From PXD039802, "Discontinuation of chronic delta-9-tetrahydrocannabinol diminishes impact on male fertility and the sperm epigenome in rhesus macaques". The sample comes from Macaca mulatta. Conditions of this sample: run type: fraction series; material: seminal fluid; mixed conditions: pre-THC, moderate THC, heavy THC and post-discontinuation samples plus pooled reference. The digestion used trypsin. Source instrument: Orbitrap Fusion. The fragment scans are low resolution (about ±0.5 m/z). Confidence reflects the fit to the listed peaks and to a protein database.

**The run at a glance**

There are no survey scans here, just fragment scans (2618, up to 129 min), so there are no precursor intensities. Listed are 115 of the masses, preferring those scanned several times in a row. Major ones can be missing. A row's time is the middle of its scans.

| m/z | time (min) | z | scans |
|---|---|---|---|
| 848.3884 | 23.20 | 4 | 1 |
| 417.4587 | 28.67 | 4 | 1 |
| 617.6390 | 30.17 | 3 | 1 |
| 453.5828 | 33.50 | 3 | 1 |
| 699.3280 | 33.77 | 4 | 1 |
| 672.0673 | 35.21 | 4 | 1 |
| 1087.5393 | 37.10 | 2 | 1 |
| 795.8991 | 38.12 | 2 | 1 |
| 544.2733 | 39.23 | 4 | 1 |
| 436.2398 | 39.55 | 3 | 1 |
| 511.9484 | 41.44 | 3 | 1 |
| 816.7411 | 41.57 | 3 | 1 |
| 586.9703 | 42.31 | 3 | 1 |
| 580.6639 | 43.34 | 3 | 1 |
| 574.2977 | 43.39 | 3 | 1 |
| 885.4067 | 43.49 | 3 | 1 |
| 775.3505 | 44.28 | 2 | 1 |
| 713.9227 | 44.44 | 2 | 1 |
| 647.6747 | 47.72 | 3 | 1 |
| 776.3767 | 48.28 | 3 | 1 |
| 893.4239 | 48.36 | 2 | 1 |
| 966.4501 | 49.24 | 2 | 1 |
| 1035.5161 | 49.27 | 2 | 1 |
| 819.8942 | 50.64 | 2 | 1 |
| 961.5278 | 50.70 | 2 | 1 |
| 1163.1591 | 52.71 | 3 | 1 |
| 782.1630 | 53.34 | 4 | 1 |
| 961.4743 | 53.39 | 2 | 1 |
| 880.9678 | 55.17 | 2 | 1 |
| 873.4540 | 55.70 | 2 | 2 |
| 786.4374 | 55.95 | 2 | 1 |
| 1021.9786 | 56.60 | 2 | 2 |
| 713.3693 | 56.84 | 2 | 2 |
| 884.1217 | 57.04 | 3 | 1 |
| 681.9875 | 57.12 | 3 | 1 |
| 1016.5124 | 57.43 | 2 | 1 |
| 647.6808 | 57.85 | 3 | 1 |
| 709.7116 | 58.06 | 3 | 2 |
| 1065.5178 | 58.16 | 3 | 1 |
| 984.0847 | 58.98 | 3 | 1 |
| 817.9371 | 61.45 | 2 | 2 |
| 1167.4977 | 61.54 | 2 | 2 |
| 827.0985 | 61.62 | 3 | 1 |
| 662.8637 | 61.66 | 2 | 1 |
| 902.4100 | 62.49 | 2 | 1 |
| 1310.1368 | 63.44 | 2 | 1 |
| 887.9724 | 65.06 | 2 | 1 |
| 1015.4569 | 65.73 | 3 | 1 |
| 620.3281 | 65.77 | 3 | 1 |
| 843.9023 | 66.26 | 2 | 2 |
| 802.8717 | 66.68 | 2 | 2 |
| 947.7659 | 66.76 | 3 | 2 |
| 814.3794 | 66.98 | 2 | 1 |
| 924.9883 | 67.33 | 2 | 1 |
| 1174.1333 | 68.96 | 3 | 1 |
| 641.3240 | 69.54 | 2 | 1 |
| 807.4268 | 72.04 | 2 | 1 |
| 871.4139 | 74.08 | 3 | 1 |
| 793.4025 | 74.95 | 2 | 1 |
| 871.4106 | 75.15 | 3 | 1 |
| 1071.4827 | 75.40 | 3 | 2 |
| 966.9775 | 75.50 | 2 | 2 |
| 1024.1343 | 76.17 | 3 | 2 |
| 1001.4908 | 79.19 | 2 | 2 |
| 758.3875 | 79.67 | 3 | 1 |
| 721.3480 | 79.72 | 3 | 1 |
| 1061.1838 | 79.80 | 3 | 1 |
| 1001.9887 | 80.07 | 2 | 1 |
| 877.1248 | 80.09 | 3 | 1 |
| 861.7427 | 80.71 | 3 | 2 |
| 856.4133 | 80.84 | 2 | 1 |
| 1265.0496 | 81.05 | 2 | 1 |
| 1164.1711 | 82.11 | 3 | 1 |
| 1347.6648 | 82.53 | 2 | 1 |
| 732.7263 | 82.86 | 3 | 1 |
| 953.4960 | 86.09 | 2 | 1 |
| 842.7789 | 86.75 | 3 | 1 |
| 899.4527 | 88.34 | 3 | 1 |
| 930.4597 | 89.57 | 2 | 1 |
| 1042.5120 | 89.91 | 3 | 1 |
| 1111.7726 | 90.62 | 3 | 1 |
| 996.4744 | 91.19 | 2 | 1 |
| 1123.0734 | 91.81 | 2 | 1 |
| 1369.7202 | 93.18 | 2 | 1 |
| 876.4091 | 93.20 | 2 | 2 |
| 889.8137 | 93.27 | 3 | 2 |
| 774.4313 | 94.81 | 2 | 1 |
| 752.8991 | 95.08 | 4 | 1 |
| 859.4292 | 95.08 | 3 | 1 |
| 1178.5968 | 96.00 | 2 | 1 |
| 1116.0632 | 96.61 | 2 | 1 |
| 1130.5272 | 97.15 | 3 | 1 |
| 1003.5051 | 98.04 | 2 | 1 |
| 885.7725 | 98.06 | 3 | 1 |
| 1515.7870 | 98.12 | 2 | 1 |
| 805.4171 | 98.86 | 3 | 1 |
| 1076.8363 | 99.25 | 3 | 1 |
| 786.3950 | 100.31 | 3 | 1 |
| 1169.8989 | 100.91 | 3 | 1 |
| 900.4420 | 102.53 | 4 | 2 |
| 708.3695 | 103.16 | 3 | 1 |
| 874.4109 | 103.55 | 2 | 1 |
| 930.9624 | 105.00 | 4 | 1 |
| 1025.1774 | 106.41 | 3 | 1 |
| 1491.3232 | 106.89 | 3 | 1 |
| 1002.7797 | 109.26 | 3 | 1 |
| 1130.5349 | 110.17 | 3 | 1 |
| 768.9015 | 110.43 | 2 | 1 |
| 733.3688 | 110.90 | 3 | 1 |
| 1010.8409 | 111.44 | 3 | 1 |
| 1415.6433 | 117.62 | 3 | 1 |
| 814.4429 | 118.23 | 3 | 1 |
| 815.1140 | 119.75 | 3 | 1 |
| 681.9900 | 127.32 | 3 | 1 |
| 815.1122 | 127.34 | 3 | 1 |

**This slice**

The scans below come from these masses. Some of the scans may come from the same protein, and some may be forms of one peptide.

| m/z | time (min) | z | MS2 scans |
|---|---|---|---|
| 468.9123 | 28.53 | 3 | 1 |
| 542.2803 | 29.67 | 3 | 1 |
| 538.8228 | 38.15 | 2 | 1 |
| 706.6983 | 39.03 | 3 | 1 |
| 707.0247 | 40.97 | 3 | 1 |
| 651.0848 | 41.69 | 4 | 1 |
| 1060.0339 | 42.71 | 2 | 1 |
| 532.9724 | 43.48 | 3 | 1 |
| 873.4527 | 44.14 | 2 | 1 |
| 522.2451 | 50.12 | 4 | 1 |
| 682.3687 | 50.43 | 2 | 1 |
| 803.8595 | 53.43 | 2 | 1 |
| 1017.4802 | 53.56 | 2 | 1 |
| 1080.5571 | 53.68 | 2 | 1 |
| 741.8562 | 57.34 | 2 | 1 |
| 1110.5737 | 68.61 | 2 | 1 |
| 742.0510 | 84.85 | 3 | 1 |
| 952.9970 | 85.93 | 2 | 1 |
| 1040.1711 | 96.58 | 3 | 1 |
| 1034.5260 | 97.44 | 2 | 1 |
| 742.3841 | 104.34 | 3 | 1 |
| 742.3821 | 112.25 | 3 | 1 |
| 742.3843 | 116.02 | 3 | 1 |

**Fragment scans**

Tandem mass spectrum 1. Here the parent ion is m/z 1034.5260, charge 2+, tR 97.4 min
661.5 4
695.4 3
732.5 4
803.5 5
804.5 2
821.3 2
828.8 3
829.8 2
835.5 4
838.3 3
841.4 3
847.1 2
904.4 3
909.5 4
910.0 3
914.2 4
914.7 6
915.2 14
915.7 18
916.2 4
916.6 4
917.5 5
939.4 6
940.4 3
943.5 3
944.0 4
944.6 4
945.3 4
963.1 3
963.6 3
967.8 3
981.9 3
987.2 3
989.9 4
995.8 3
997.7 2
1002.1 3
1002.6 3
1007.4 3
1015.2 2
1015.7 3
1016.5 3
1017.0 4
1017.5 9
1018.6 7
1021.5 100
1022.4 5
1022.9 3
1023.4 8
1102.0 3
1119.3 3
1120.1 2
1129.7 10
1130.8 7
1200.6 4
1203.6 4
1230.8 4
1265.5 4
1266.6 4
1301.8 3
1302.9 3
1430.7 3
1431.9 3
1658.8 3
Call: [+304.2071]-DIQAAGGIVTAEDLNNY - high
Protein: Glutathione hydrolase (LOC700936, A0A5F7ZVA7)
Fragment annotation:
- b3+, 661.5
- b4+, 732.5
- b5+, 803.5
- b5+ M+1, 804.5
- y7-NH3+, 821.3
- y7+, 838.3
- b7+, 917.5
- y8+, 939.4
- y8+ M+1, 940.4
- a8+, 1002.6
- y9-NH3+, 1021.5
- y9-NH3+ M+1, 1022.4
- b9+, 1129.7
- b9+ M+1, 1130.8
- b10+, 1230.8
- b11+, 1301.8
- b11+ M+1, 1302.9

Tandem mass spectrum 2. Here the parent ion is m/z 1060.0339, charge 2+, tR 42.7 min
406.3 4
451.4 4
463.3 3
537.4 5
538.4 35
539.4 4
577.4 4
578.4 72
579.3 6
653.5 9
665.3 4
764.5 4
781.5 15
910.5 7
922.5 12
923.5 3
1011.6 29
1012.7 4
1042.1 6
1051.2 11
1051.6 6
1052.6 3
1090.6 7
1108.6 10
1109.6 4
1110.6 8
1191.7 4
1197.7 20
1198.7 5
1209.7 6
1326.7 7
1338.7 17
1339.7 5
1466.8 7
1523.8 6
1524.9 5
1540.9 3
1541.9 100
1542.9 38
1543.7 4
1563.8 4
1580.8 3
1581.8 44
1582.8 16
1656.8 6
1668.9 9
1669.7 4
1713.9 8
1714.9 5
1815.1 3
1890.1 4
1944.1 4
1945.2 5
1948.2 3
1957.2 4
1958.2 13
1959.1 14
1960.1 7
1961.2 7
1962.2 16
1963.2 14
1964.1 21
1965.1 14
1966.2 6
Call: [+304.2071]-TGN[+0.9840]SQESVTEQDSK[+304.2071] - fairly high
Protein: IGKC*02 (IGKC, A0AA48P8U3)
Fragment annotation:
- b1+, 406.3
- y1+, 451.4
- b2+, 463.3
- y2+, 538.4
- y2+ M+1, 539.4
- b3+, 578.4
- b3+ M+1, 579.3
- y3+, 653.5
- b4+, 665.3
- y4-NH3+, 764.5
- y4+, 781.5
- y5+, 910.5
- b6+, 922.5
- b6+ M+1, 923.5
- y6+, 1011.6
- y6+ M+1, 1012.7
- parent-H2O++, 1051.2
- b8-H2O+, 1090.6
- b8+, 1108.6
- b8+ M+1, 1109.6
- y7+, 1110.6
- b9-H2O+, 1191.7
- y8+, 1197.7
- y8+ M+1, 1198.7
- b9+, 1209.7
- y9+, 1326.7
- b10+, 1338.7
- b10+ M+1, 1339.7
- b11+, 1466.8
- y11-H2O+, 1523.8
- y11+, 1541.9
- y11+ M+1, 1542.9
- b12-H2O+, 1563.8
- b12+, 1581.8
- b12+ M+1, 1582.8
- y12+, 1656.8
- b13+, 1668.9
- b13+ M+1, 1669.7
- y13+, 1713.9
- y13+ M+1, 1714.9

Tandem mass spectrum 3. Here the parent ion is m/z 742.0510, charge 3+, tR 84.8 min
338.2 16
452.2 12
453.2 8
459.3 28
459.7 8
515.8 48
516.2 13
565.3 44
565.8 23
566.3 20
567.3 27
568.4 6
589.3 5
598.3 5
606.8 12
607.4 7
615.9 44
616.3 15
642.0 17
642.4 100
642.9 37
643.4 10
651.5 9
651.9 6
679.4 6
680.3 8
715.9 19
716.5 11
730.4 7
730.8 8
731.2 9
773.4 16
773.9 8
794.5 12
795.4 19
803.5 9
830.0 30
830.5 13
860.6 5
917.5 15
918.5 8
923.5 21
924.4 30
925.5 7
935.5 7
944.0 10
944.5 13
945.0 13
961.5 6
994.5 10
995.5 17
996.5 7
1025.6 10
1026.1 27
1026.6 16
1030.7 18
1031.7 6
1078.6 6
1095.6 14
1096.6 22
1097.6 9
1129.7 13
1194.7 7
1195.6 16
Relative to scan 1, this peptide measures about 156.09 Da heavier. Shared peaks include that scan's b5+, b7+ and b9+. Shifted by that mass: that scan's y7+ to 994.5 (y8+ here), y8+ to 1095.6 (y9+ here).
Call: [+304.2071]-DIQAAGGIVTAEDLNNYR - fairly high
Protein: Glutathione hydrolase (LOC700936, A0A5F7ZVA7)
Fragment annotation:
- y2+, 338.2
- y3+, 452.2
- b8++, 515.8
- b9++, 565.3
- y10++, 598.3
- b10-H2O++, 606.8
- b10++, 615.9
- b11-H2O++, 642.4
- b11++, 651.5
- y5+, 679.4
- b12++, 715.9
- b13++ or y15-H2O++, 773.4
- y6+, 794.5
- b5+, 803.5
- b14++, 830.0
- b6+, 860.6
- b7+, 917.5
- b7+ M+1, 918.5
- y7+, 923.5
- b16++, 944.5
- y8+, 994.5
- b17++, 1025.6
- b8+, 1030.7
- b8+ M+1, 1031.7
- y9-NH3+, 1078.6
- y9+, 1095.6
- b9+, 1129.7
- y10+, 1194.7

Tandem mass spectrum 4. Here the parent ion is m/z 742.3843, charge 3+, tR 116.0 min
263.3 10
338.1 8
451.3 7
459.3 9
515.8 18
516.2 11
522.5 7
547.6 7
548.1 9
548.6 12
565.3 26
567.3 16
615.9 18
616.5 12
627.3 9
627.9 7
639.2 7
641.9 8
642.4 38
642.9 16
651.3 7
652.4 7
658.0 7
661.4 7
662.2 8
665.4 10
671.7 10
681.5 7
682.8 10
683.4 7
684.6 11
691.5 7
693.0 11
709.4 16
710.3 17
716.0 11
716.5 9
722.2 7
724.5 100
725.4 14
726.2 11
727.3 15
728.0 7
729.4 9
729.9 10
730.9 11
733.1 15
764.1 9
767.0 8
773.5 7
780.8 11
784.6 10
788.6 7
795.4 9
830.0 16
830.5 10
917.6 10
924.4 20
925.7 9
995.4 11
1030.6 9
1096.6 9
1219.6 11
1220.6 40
Against scan 3, the neutral mass is about 1.00 Da heavier. The peaks in common include scan 3's b7+, b8+, b9++, b10++, b11++, b12++, b14++ and y2+.
Call: [+304.2071]-DIQAAGGIVTAEDLN[+0.9840]NYR - low; alternatively [+304.2071]-DIQAAGGIVTAEDLNN[+0.9840]YR - very low
The peaks do not settle the modification site.
Protein: Glutathione hydrolase (LOC700936, A0A5F7ZVA7)
Fragment annotation (best match):
- y2+, 338.1
- b9++, 565.3
- y4+, 567.3
- b10++, 615.9
- b11-H2O++, 642.4
- b11++, 651.3
- b3+, 661.4
- y12++, 683.4
- b12++, 716.0
- b13++, 773.5
- y6+, 795.4
- b14++, 830.0
- b7+, 917.6
- y7+, 924.4
- y8+, 995.4
- b8+, 1030.6
- y9+, 1096.6

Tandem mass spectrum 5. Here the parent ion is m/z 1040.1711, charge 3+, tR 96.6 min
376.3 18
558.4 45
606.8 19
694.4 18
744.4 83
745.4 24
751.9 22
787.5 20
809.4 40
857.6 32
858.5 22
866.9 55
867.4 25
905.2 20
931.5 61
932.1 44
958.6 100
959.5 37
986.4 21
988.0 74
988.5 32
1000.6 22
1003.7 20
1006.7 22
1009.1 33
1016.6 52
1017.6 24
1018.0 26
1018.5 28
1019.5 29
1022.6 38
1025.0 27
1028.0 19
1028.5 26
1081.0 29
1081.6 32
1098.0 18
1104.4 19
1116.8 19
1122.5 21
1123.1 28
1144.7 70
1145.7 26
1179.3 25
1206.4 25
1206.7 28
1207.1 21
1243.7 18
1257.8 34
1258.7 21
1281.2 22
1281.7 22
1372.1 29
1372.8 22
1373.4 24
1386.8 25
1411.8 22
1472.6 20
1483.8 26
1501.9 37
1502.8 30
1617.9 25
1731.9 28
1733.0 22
Call: [+304.2071]-APGTGVGGDSHFDDDELWTLGEGQVVR - high
Protein: 72 kDa type IV collagenase (MMP2, H9Z1R6)
Fragment annotation:
- b1+, 376.3
- y5+, 558.4
- b12++ or y12++, 694.4
- y7+, 744.4
- y7+ M+1, 745.4
- b6+, 787.5
- b14++ or y14++, 809.4
- y8+, 857.6
- y8+ M+1, 858.5
- b16++, 931.5
- y9+, 958.6
- y9+ M+1, 959.5
- b17++, 988.0
- b9+, 1016.6
- b9+ M+1, 1017.6
- b18++, 1081.0
- y10+, 1144.7
- y10+ M+1, 1145.7
- b20-H2O++, 1179.3
- y11+, 1257.8
- y11+ M+1, 1258.7
- b22++, 1281.2
- y26++, 1372.1
- y12+, 1386.8
- b26++, 1472.6
- y13-H2O+, 1483.8
- y13+, 1501.9
- b14+, 1617.9
- y15+, 1731.9
- y15+ M+1, 1733.0

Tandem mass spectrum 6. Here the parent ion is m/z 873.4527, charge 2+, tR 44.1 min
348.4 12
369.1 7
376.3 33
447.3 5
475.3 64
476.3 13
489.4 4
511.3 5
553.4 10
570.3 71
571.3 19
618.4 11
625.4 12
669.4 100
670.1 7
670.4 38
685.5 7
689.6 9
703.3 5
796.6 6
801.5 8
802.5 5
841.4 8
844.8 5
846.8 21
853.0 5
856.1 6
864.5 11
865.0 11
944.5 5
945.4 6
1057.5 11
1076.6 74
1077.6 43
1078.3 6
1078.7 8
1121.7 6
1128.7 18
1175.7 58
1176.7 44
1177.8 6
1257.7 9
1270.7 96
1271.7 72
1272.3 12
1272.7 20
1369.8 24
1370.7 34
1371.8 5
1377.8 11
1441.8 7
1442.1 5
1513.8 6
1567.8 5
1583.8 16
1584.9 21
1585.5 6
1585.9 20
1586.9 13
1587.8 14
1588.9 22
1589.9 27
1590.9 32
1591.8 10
Call: [+304.2071]-ALEASESEGAQPPR - fairly high; alternatively [+304.2071]-AVPTQC[+57.0215]DVPPNSR via the M+1 peak - very low
More than one peptide fits the precursor and some of the fragments.
Protein: V-set and immunoglobulin domain containing 10 like (VSIG10L, F7DFE6)
Fragment annotation (best match):
- a1+, 348.4
- y3+, 369.1
- b1+, 376.3
- b2+, 489.4
- b3+, 618.4
- y6+, 625.4
- b4+, 689.6
- y8+, 841.4
- parent-H2O++, 864.5
- y10+, 1057.5
- b8+, 1121.7
- y11+, 1128.7
- y12+, 1257.7
- y13+, 1370.7
- y13+ M+1, 1371.8
- b11+, 1377.8

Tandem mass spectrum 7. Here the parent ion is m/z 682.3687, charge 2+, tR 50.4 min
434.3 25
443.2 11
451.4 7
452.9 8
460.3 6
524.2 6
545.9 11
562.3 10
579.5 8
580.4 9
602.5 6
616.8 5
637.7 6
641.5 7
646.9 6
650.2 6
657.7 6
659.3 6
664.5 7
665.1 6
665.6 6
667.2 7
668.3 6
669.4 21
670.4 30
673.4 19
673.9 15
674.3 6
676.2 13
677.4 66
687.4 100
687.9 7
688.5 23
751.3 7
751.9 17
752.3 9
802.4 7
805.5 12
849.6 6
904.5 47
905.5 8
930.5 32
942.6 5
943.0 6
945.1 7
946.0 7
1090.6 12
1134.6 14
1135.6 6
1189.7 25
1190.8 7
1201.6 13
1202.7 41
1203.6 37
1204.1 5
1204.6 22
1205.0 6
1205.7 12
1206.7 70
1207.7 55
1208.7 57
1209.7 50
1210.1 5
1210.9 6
Call: [+304.2071]-EQDQVWVR - high
Protein: C1q and TNF related 1 (C1QTNF1, A0A5F8A1D6)
Fragment annotation:
- b1+, 434.3
- y3-NH3+, 443.2
- y3+, 460.3
- b2+, 562.3
- y5-H2O+, 669.4
- y5-NH3+, 670.4
- parent-H2O++, 673.4
- b3+, 677.4
- y5+, 687.4
- y6+, 802.4
- b4+, 805.5
- b5+, 904.5
- b5+ M+1, 905.5
- y7+, 930.5
- b6+, 1090.6
- b7+, 1189.7
- b7+ M+1, 1190.8

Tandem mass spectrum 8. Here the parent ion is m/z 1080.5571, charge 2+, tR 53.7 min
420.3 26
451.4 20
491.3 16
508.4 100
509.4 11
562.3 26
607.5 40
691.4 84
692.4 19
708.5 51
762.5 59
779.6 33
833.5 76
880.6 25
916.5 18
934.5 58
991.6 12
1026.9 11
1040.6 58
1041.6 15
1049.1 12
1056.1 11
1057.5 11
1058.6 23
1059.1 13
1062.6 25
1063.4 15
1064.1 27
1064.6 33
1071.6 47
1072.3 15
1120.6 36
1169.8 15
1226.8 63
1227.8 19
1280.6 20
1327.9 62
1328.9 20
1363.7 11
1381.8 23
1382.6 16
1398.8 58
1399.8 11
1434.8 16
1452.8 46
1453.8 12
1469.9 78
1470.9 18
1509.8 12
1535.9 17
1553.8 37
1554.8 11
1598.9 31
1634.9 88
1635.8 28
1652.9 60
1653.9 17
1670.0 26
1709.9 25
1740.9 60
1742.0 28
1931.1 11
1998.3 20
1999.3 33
Call: [+304.2071]-DAAEAATGEC[+57.0215]TATVGK[+304.2071] - high
Protein: Cystatin kininogen-type domain-containing protein (KNG1, G7MK69)
Fragment annotation:
- b1+, 420.3
- y1+, 451.4
- b2+, 491.3
- y2+, 508.4
- y2+ M+1, 509.4
- b3+, 562.3
- y3+, 607.5
- b4+, 691.4
- b4+ M+1, 692.4
- y4+, 708.5
- b5+, 762.5
- y5+, 779.6
- b6+, 833.5
- y6+, 880.6
- b7-H2O+, 916.5
- b7+, 934.5
- b8+, 991.6
- y7+, 1040.6
- y7+ M+1, 1041.6
- parent-H2O++, 1071.6
- b9+, 1120.6
- y8+, 1169.8
- y9+, 1226.8
- y9+ M+1, 1227.8
- b10+, 1280.6
- y10+, 1327.9
- y10+ M+1, 1328.9
- b11-H2O+, 1363.7
- b11+ or y11-NH3+, 1381.8
- y11+, 1398.8
- y11+ M+1, 1399.8
- b12-H2O+, 1434.8
- b12+, 1452.8
- b12+ M+1, 1453.8
- y12+, 1469.9
- y12+ M+1, 1470.9
- b13-H2O+, 1535.9
- b13+, 1553.8
- b13+ M+1, 1554.8
- y13+, 1598.9
- b14-H2O+, 1634.9
- b14-H2O+ M+1, 1635.8
- b14+, 1652.9
- b14+ M+1, 1653.9
- y14+, 1670.0
- b15+, 1709.9
- y15+, 1740.9
- y15+ M+1, 1742.0

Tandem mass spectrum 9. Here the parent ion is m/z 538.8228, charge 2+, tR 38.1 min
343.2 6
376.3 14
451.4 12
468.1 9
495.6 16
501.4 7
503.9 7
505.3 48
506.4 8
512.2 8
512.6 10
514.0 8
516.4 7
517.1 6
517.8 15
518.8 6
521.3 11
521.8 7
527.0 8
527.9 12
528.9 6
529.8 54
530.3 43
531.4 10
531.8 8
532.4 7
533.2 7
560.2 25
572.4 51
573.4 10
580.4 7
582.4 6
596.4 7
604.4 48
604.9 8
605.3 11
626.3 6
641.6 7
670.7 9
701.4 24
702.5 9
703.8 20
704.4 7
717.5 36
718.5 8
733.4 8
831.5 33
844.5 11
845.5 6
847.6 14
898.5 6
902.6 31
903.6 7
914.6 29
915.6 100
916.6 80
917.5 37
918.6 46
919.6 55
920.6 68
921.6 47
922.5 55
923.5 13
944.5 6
Call: [+304.2071]-AEVINAR - high
Protein: Glutathione hydrolase (LOC700936, A0A5F7ZVA7)
Fragment annotation:
- y3-NH3+, 343.2
- b1+, 376.3
- b2+, 505.3
- b2+ M+1, 506.4
- parent-H2O++, 529.8
- y5+, 572.4
- y5+ M+1, 573.4
- b3+, 604.4
- y6+, 701.4
- y6+ M+1, 702.5
- b4+, 717.5
- b4+ M+1, 718.5
- b5+, 831.5
- b6+, 902.6
- b6+ M+1, 903.6

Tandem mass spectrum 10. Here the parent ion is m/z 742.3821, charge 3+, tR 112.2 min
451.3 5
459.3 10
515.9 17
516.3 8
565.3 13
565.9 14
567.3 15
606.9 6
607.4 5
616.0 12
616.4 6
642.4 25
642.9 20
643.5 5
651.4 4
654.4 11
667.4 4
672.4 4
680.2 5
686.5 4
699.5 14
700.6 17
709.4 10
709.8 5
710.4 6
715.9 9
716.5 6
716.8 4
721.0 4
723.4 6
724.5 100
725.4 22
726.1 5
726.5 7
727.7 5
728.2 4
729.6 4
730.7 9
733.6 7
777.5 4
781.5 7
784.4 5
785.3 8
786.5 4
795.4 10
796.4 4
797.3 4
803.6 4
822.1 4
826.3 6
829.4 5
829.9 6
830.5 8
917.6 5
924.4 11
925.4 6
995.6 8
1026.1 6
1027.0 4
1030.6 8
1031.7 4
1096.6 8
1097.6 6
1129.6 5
Compared with scan 3, this peptide measures about 0.99 Da heavier. The peaks in common include scan 3's b8+, b8++, b9+, b9++, b10++, b11++, b12++ and b17++.
Call: [+304.2071]-DIQAAGGIVTAEDLN[+0.9840]NYR - low; alternatively [+304.2071]-DIQAAGGIVTAEDLNN[+0.9840]YR - very low
The peaks do not settle the modification site.
Protein: Glutathione hydrolase (LOC700936, A0A5F7ZVA7)
Fragment annotation (best match):
- b7++, 459.3
- b8++, 515.9
- b9++, 565.3
- y4+, 567.3
- b10++, 616.0
- b11-H2O++, 642.4
- b11++, 651.4
- b12++, 715.9
- y6+, 795.4
- y6+ M+1, 796.4
- b5+, 803.6
- b7+, 917.6
- y7+, 924.4
- y7+ M+1, 925.4
- y8+, 995.6
- b17++, 1026.1
- b8+, 1030.6
- b8+ M+1, 1031.7
- y9+, 1096.6
- y9+ M+1, 1097.6
- b9+, 1129.6

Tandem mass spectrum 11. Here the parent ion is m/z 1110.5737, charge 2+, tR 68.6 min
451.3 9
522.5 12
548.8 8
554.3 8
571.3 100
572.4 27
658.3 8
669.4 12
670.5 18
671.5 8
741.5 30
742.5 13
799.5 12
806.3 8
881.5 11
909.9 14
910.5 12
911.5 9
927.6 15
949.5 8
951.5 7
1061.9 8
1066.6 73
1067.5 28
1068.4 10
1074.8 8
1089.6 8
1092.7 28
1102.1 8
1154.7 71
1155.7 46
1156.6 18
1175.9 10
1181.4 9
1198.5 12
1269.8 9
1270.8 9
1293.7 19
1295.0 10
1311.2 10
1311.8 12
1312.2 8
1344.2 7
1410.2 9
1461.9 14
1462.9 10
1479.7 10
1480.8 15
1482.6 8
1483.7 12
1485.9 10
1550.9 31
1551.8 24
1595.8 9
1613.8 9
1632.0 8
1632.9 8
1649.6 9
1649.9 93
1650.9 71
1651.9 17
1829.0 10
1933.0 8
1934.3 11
Call: [+304.2071]-SSEQSQDGGLSVAVPGEIR - high
Protein: Glutathione hydrolase (LOC700936, A0A5F7ZVA7)
Fragment annotation:
- a2+, 451.3
- y5-NH3+, 554.3
- y5+, 571.3
- y5+ M+1, 572.4
- y6+, 670.5
- y6+ M+1, 671.5
- y7+, 741.5
- y7+ M+1, 742.5
- y9-NH3+, 910.5
- y9+, 927.6
- b6+, 951.5
- b7+, 1066.6
- b7+ M+1, 1067.5
- y12+, 1154.7
- y12+ M+1, 1155.7
- y13+, 1269.8
- y13+ M+1, 1270.8
- b10+, 1293.7
- b12-H2O+, 1461.9
- b12-H2O+ M+1, 1462.9
- b12+, 1479.7
- b13+, 1550.9
- b13+ M+1, 1551.8
- y16-NH3+, 1595.8
- b14-H2O+, 1632.0
- b14+, 1649.9
- b14+ M+1, 1650.9
- y18+, 1829.0
- b17+, 1933.0

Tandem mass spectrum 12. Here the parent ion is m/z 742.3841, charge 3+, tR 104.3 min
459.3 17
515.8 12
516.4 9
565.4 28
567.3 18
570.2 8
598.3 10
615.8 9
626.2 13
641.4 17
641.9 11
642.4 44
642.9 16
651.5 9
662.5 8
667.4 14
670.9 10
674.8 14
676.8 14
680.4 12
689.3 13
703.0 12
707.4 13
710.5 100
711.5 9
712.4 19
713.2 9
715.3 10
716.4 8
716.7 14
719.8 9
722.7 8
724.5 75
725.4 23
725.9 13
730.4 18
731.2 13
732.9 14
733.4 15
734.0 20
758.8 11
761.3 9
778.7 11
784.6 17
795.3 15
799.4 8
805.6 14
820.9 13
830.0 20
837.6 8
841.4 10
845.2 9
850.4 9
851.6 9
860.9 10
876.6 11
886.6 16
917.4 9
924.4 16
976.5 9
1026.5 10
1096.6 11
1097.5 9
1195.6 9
Against scan 3, the neutral mass is about 1.00 Da heavier. Shared peaks include scan 3's b7+, b9++, b11++, b14++ and y10++.
Call: [+304.2071]-DIQAAGGIVTAEDLN[+0.9840]NYR - low; alternatively [+304.2071]-DIQAAGGIVTAEDLNN[+0.9840]YR - very low
The peaks do not settle the modification site.
Protein: Glutathione hydrolase (LOC700936, A0A5F7ZVA7)
Fragment annotation (best match):
- b9++, 565.4
- y4+, 567.3
- y10++, 598.3
- b11-H2O++, 642.4
- b11++, 651.5
- y5+, 680.4
- y6+, 795.3
- b14++, 830.0
- b7+, 917.4
- y7+, 924.4
- y9+, 1096.6
- y9+ M+1, 1097.5
- y10+, 1195.6

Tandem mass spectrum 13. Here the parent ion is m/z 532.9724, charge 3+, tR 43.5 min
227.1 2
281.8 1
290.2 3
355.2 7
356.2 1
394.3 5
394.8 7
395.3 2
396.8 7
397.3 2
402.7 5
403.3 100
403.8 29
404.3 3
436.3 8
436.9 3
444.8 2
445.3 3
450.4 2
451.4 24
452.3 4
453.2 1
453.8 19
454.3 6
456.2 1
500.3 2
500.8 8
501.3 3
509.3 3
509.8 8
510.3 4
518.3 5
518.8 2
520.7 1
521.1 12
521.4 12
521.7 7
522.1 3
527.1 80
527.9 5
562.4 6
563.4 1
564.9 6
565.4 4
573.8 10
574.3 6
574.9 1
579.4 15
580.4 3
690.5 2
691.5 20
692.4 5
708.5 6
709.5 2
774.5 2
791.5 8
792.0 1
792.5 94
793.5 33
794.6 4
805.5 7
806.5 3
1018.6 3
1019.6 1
Call: [+304.2071]-ASVETPEQK[+304.2071] - high
Protein: Glutathione hydrolase (LOC700936, A0A5F7ZVA7)
Fragment annotation:
- y2++, 290.2
- b5++, 396.8
- y4++, 403.3
- b6-H2O++, 436.3
- y1+, 451.4
- y1+ M+1, 452.3
- y5++, 453.8
- b7-H2O++, 500.8
- y6++, 518.3
- parent-H2O+++, 527.1
- b8-H2O++, 564.9
- b8++, 573.8
- y2+, 579.4
- y2+ M+1, 580.4
- b4+, 691.5
- b4+ M+1, 692.4
- y3+, 708.5
- y3+ M+1, 709.5
- b5-H2O+, 774.5
- b5+, 792.5
- b5+ M+1, 793.5
- y4+, 805.5
- y4+ M+1, 806.5
- b7+, 1018.6
- b7+ M+1, 1019.6

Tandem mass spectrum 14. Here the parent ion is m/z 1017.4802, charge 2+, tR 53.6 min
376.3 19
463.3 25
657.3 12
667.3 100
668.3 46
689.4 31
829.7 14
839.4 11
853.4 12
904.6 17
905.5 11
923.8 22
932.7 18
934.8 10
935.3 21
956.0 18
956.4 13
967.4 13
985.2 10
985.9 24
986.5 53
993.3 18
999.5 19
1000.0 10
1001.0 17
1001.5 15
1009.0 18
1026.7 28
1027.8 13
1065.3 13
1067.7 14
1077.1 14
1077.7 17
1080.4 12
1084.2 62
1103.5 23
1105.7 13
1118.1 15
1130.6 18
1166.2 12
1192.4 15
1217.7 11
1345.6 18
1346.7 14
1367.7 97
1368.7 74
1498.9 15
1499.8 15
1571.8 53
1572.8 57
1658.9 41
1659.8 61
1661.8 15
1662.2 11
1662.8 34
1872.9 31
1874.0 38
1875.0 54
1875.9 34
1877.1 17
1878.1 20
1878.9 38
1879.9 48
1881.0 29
Call: [+304.2071]-ASPEQSYQGDMYPTR - high
Protein: G protein-coupled receptor class C group 5 member C (GPRC5C, A0A5F8ACT8)
Fragment annotation:
- b1+, 376.3
- b2+, 463.3
- y5+, 667.3
- y5+ M+1, 668.3
- b4+, 689.4
- y7+, 839.4
- b6+, 904.6
- b6+ M+1, 905.5
- y8+, 967.4
- b7+, 1067.7
- y9+, 1130.6
- y10+, 1217.7
- y11+, 1345.6
- y11+ M+1, 1346.7
- b10+, 1367.7
- b10+ M+1, 1368.7
- b11+, 1498.9
- b11+ M+1, 1499.8
- y13+, 1571.8
- y13+ M+1, 1572.8
- y14+, 1658.9
- b12+, 1661.8

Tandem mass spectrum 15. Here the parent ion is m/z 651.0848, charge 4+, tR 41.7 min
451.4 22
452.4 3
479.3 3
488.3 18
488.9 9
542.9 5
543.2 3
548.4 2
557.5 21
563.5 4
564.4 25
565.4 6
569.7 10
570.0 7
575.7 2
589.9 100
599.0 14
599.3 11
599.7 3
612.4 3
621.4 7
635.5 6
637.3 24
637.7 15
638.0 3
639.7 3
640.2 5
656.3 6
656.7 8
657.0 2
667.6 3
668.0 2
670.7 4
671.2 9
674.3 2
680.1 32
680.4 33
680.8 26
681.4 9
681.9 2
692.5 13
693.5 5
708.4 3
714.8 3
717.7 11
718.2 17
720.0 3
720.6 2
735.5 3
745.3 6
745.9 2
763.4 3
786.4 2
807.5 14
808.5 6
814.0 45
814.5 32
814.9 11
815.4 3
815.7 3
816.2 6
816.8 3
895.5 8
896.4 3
Call: [+304.2071]-TEC[+57.0215]AEPPRDEHPADGALK[+304.2071] - high
Protein: Serine/threonine-protein phosphatase (PPP5C, F6Z8L2)
Fragment annotation:
- y1+, 451.4
- y1+ M+1, 452.4
- y7++, 488.3
- y2+, 564.4
- y2+ M+1, 565.4
- b13+++, 599.3
- y9++, 621.4
- y3+, 635.5
- b16+++, 680.1
- y4+, 692.5
- y4+ M+1, 693.5
- y5+, 807.5
- y5+ M+1, 808.5
- b11++, 814.0
- b5+, 895.5
- b5+ M+1, 896.4

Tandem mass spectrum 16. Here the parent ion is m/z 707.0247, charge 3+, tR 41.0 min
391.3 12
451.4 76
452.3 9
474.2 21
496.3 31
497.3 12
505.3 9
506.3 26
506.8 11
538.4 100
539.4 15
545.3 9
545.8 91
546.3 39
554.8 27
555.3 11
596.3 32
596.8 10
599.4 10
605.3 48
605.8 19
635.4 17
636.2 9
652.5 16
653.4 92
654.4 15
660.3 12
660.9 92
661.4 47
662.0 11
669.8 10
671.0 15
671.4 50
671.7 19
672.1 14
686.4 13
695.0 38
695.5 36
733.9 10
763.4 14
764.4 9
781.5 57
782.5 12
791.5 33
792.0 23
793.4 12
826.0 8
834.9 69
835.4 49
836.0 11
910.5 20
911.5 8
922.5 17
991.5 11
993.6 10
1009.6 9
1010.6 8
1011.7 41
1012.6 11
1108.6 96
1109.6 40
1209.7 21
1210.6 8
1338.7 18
The same neutral mass as scan 2, at another charge, but 2 min earlier. Shared peaks include scan 2's b9+, b10+, y1+, y2+, y3+, y4+, y5+ and y6+.
Call: [+304.2071]-TGN[+0.9840]SQESVTEQDSK[+304.2071] - low; alternatively [+304.2071]-TGNSQ[+0.9840]ESVTEQDSK[+304.2071] - low
The peaks do not settle the modification site.
Protein: IGKC*02 (IGKC, A0AA48P8U3)
Fragment annotation (best match):
- y4++, 391.3
- y1+, 451.4
- y1+ M+1, 452.3
- b7-H2O++, 496.3
- b7++, 505.3
- y6++, 506.3
- y2+, 538.4
- y2+ M+1, 539.4
- b8-H2O++, 545.8
- b8++, 554.8
- b9-H2O++, 596.3
- y8++, 599.4
- b9++, 605.3
- y3-H2O+, 635.4
- y3-H2O+ M+1, 636.2
- y3+, 653.4
- y3+ M+1, 654.4
- b10-H2O++, 660.9
- b10++, 669.8
- b11++, 733.9
- y4-H2O+, 763.4
- y4+, 781.5
- y4+ M+1, 782.5
- b12++, 791.5
- b5+, 793.4
- b13-H2O++, 826.0
- b13++, 834.9
- y5+, 910.5
- y5+ M+1, 911.5
- b6+, 922.5
- b7-H2O+, 991.5
- y6-H2O+, 993.6
- b7+, 1009.6
- y6+, 1011.7
- y6+ M+1, 1012.6
- b8+, 1108.6
- b8+ M+1, 1109.6
- b9+, 1209.7
- b9+ M+1, 1210.6
- b10+, 1338.7

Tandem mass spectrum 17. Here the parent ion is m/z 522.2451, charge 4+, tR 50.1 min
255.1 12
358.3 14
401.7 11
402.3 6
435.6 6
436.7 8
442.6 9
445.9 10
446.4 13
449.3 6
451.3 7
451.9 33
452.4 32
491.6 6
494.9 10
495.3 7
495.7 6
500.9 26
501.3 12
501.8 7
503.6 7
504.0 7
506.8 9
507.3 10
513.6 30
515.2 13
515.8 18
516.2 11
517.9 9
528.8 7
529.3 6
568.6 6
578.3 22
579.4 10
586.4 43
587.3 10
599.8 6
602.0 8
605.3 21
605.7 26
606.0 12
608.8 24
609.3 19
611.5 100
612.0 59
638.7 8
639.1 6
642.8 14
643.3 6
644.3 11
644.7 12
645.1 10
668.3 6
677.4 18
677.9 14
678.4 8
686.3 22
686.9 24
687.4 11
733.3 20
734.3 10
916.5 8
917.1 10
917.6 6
Call: [+304.2071]-GSEHSLDGEHFAMEVH - high
Protein: Carbonic anhydrase (CA4, F6PNY6)
Fragment annotation:
- y2+, 255.1
- b4++, 358.3
- b5++, 401.7
- y7++, 435.6
- b2+, 449.3
- b10+++ or y12-H2O+++, 451.9
- y4+, 515.2
- b7++, 515.8
- parent-H2O++++, 517.9
- y9++, 528.8
- b3+, 578.3
- b3+ M+1, 579.4
- y10++ or y5+, 586.4
- b9-H2O++, 599.8
- b9++, 608.8
- b14+++, 611.5
- y11++, 642.8
- b10-H2O++, 668.3
- b10++ or y12-H2O++, 677.4
- y12++, 686.3
- y6+, 733.3
- y6+ M+1, 734.3
- b14++, 916.5

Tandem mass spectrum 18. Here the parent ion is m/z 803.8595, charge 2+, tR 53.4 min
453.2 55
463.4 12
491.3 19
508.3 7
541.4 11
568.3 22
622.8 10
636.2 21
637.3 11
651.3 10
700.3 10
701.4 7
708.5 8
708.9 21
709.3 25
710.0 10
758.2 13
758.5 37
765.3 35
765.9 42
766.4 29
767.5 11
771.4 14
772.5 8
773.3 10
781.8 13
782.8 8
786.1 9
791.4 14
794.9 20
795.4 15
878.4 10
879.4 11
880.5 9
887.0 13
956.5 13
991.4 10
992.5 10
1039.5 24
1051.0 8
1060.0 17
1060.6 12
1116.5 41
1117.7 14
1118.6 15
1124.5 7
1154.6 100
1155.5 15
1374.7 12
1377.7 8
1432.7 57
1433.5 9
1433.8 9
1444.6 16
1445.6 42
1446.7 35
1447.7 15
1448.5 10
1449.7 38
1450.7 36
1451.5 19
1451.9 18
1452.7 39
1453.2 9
Call: [+304.2071]-WC[+57.0215]GTTEDYDR - high
Protein: 72 kDa type IV collagenase (MMP2, H9Z1R6)
Fragment annotation:
- y3+, 453.2
- a1+, 463.4
- b1+, 491.3
- y4+, 568.3
- b2+, 651.3
- b3+, 708.5
- b4-H2O+, 791.4
- parent-H2O++, 794.9
- y8+, 956.5
- b6+, 1039.5
- y9+, 1116.5
- y9+ M+1, 1117.7
- b7+, 1154.6
- b7+ M+1, 1155.5
- b9+, 1432.7

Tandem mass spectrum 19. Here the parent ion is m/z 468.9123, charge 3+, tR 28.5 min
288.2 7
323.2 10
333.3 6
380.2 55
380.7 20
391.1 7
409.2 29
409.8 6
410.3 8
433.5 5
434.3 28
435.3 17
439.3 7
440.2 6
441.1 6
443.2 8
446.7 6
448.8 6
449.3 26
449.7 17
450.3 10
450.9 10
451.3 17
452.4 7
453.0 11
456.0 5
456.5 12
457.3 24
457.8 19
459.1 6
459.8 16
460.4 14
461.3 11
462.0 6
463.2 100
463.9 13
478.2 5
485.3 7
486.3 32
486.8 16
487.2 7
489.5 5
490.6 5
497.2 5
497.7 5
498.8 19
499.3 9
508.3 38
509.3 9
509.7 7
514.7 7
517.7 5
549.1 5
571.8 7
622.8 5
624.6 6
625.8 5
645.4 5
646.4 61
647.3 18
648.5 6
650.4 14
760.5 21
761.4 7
Call: [+304.2071]-EPDNHVYAR - fairly high
Protein: Glutathione hydrolase (LOC700936, A0A5F7ZVA7)
Fragment annotation:
- y5++, 323.2
- y6++, 380.2
- y3+, 409.2
- b1+, 434.3
- b5++, 449.3
- parent-H2O+++, 463.2
- y8++, 486.3
- b6++, 498.8
- y4+, 508.3
- y4+ M+1, 509.3
- y5+, 645.4
- b3+, 646.4
- b3+ M+1, 647.3
- b4+, 760.5
- b4+ M+1, 761.4

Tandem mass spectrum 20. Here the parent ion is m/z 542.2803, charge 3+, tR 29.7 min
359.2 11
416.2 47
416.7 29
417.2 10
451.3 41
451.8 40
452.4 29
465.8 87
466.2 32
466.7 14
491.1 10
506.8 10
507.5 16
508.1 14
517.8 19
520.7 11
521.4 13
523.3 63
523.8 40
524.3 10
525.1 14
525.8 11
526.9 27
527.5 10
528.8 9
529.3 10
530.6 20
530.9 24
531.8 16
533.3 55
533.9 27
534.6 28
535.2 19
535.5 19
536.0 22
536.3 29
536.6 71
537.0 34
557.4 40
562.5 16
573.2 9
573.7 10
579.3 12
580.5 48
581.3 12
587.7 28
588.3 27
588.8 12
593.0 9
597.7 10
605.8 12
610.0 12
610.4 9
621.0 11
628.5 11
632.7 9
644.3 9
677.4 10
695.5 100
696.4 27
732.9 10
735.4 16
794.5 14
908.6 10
Call: [+304.2071]-DHC[+57.0215]NVDEK[+304.2071] - high
Protein: Defensin beta 129 (DEFB129, A0A5F7ZCK1)
Fragment annotation:
- b4++, 416.2
- y1+, 451.3
- b5++, 465.8
- b6++, 523.3
- parent-H2O+++, 536.6
- b2+, 557.4
- y2+, 580.5
- y3+, 695.5
- y3+ M+1, 696.4
- y4+, 794.5
- y5+, 908.6

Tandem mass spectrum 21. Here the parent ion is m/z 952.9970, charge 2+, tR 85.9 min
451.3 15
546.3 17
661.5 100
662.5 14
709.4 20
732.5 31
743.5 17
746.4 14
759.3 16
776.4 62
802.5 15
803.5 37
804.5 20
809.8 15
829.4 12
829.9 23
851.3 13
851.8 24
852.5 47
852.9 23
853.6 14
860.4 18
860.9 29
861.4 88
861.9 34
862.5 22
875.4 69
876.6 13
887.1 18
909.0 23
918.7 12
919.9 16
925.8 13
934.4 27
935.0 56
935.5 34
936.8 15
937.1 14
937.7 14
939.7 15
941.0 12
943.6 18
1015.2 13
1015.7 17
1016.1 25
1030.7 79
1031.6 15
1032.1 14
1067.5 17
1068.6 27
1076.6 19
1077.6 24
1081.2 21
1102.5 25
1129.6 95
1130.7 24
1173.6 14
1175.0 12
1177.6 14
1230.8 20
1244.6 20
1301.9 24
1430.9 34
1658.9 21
Relative to scan 1, this peptide measures about 163.06 Da lighter. The peaks in common include that scan's b3+, b4+, b5+, b9+, b10+ and b11+. Shifted by that mass: scan 1's y8+ to 776.4 (y7+ here).
Call: [+304.2071]-DIQAAGGIVTAEDLNN - high
Protein: Glutathione hydrolase (LOC700936, A0A5F7ZVA7)
Fragment annotation:
- b3+, 661.5
- b3+ M+1, 662.5
- b4+, 732.5
- y7-NH3+, 759.3
- y7+, 776.4
- b5+, 803.5
- b5+ M+1, 804.5
- b6+, 860.4
- y8+, 875.4
- y8+ M+1, 876.6
- b8+, 1030.7
- b8+ M+1, 1031.6
- y11+, 1102.5
- b9+, 1129.6
- b9+ M+1, 1130.7
- y12+, 1173.6
- b10+, 1230.8
- y13+, 1244.6
- b11+, 1301.9
- b12+, 1430.9
- b14+, 1658.9

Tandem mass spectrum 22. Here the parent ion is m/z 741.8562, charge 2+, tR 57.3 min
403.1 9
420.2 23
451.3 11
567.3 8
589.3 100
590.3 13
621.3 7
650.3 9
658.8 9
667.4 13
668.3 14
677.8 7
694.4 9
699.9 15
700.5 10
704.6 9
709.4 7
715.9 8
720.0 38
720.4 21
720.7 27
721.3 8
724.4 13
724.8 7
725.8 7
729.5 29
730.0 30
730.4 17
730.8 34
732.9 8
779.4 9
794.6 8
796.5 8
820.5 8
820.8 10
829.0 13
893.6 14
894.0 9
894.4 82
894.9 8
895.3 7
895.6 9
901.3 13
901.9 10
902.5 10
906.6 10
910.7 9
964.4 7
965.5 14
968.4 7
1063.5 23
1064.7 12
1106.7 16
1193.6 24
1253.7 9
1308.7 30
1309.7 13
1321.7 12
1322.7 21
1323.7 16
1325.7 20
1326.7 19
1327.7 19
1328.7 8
Call: [+304.2071]-DVMEDAVEDR - high
Protein: Syntaxin binding protein 2 (STXBP2, A0A1D5RCV4)
Fragment annotation:
- b1+, 420.2
- y5+, 589.3
- y5+ M+1, 590.3
- b3+, 650.3
- parent-H2O++, 732.9
- b4+, 779.4
- b5+, 894.4
- y8+, 964.4
- b6+, 965.5
- y9+, 1063.5
- y9+ M+1, 1064.7
- b8+, 1193.6
- b9+, 1308.7
- b9+ M+1, 1309.7

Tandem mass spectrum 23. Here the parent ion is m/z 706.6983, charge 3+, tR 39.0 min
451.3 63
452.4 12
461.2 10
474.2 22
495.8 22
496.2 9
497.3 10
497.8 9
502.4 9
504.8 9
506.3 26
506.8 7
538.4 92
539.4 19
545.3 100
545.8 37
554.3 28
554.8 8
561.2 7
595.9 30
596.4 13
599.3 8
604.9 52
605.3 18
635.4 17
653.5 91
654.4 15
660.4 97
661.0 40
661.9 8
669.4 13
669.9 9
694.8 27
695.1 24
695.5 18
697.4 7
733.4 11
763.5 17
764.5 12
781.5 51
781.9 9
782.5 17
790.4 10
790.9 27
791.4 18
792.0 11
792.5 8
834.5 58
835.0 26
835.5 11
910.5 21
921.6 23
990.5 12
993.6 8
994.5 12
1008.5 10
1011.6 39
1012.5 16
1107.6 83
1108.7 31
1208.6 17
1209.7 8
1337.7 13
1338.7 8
Relative to scan 2, the neutral mass is about 0.98 Da lighter. Recurring here: scan 2's y1+, y2+, y3+, y4+, y5+ and y6+.
Call: [+304.2071]-TGNSQESVTEQDSK[+304.2071] - high
Protein: IGKC*02 (IGKC, A0AA48P8U3)
Fragment annotation:
- y1+, 451.3
- y1+ M+1, 452.4
- b7-H2O++, 495.8
- b7++, 504.8
- y2+, 538.4
- y2+ M+1, 539.4
- b8-H2O++, 545.3
- b8++, 554.3
- b9-H2O++, 595.9
- y8++, 599.3
- b9++, 604.9
- y3-H2O+, 635.4
- y3+, 653.5
- y3+ M+1, 654.4
- b10-H2O++, 660.4
- b10++, 669.4
- b11++, 733.4
- y4-H2O+, 763.5
- y4+, 781.5
- b12-H2O++, 781.9
- b12++, 790.9
- b5+, 792.5
- b13++, 834.5
- y5+, 910.5
- b6+, 921.6
- b7-H2O+, 990.5
- y6-H2O+, 993.6
- b7+, 1008.5
- y6+, 1011.6
- y6+ M+1, 1012.5
- b8+, 1107.6
- b8+ M+1, 1108.7
- b9+, 1208.6
- b9+ M+1, 1209.7
- b10+, 1337.7
- b10+ M+1, 1338.7

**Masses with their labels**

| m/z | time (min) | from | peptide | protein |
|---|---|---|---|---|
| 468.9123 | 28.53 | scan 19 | [+304.2071]-EPDNHVYAR | Glutathione hydrolase (A0A5F7ZVA7) |
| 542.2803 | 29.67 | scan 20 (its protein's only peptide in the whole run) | [+304.2071]-DHC[+57.0215]NVDEK[+304.2071] | DEFB129 (rests on one peptide) |
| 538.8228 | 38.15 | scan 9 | [+304.2071]-AEVINAR | Glutathione hydrolase (A0A5F7ZVA7) |
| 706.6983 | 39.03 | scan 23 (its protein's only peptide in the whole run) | [+304.2071]-TGNSQESVTEQDSK[+304.2071] | IGKC (rests on one peptide) |
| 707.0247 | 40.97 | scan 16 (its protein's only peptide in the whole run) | [+304.2071]-TGN[+0.9840]SQESVTEQDSK[+304.2071] (site uncertain) | IGKC (rests on one peptide) |
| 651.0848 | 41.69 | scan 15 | [+304.2071]-TEC[+57.0215]AEPPRDEHPADGALK[+304.2071] | PPP5C |
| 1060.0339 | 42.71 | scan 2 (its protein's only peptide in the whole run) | [+304.2071]-TGN[+0.9840]SQESVTEQDSK[+304.2071] | IGKC (rests on one peptide) |
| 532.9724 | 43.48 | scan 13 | [+304.2071]-ASVETPEQK[+304.2071] | Glutathione hydrolase (A0A5F7ZVA7) |
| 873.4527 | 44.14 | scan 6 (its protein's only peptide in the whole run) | [+304.2071]-ALEASESEGAQPPR | VSIG10L (rests on one peptide) |
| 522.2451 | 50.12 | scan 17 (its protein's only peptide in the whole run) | [+304.2071]-GSEHSLDGEHFAMEVH | CA4 (rests on one peptide) |
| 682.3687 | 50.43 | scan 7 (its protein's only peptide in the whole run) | [+304.2071]-EQDQVWVR | C1QTNF1 (rests on one peptide) |
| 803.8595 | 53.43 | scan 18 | [+304.2071]-WC[+57.0215]GTTEDYDR | MMP2 |
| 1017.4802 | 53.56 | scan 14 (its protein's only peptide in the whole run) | [+304.2071]-ASPEQSYQGDMYPTR | GPRC5C (rests on one peptide) |
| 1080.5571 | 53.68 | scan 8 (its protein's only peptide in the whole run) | [+304.2071]-DAAEAATGEC[+57.0215]TATVGK[+304.2071] | KNG1 (rests on one peptide) |
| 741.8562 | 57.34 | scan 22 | [+304.2071]-DVMEDAVEDR | STXBP2 |
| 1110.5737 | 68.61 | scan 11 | [+304.2071]-SSEQSQDGGLSVAVPGEIR | Glutathione hydrolase (A0A5F7ZVA7) |
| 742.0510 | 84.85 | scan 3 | [+304.2071]-DIQAAGGIVTAEDLNNYR | Glutathione hydrolase (A0A5F7ZVA7) |
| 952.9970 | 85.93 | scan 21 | [+304.2071]-DIQAAGGIVTAEDLNN | Glutathione hydrolase (A0A5F7ZVA7) |
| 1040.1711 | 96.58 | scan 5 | [+304.2071]-APGTGVGGDSHFDDDELWTLGEGQVVR | MMP2 |
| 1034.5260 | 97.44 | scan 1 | [+304.2071]-DIQAAGGIVTAEDLNNY | Glutathione hydrolase (A0A5F7ZVA7) |
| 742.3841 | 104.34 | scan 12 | [+304.2071]-DIQAAGGIVTAEDLN[+0.9840]NYR (site uncertain) | Glutathione hydrolase (A0A5F7ZVA7) |
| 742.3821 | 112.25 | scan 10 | [+304.2071]-DIQAAGGIVTAEDLN[+0.9840]NYR (site uncertain) | Glutathione hydrolase (A0A5F7ZVA7) |
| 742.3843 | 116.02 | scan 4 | [+304.2071]-DIQAAGGIVTAEDLN[+0.9840]NYR (site uncertain) | Glutathione hydrolase (A0A5F7ZVA7) |

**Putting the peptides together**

- Scans 1, 3, 4, 9, 10, 11, 12, 13, 19 and 21: 7 peptides of Glutathione hydrolase (LOC700936, A0A5F7ZVA7). These scans cover residues 27-35, 96-102, 116-134, 235-252 and 296-304 of its 564 residues.
- Scans 5 and 18: 2 peptides of 72 kDa type IV collagenase (MMP2, H9Z1R6). These scans cover residues 196-222 and 316-325 of its 660 residues.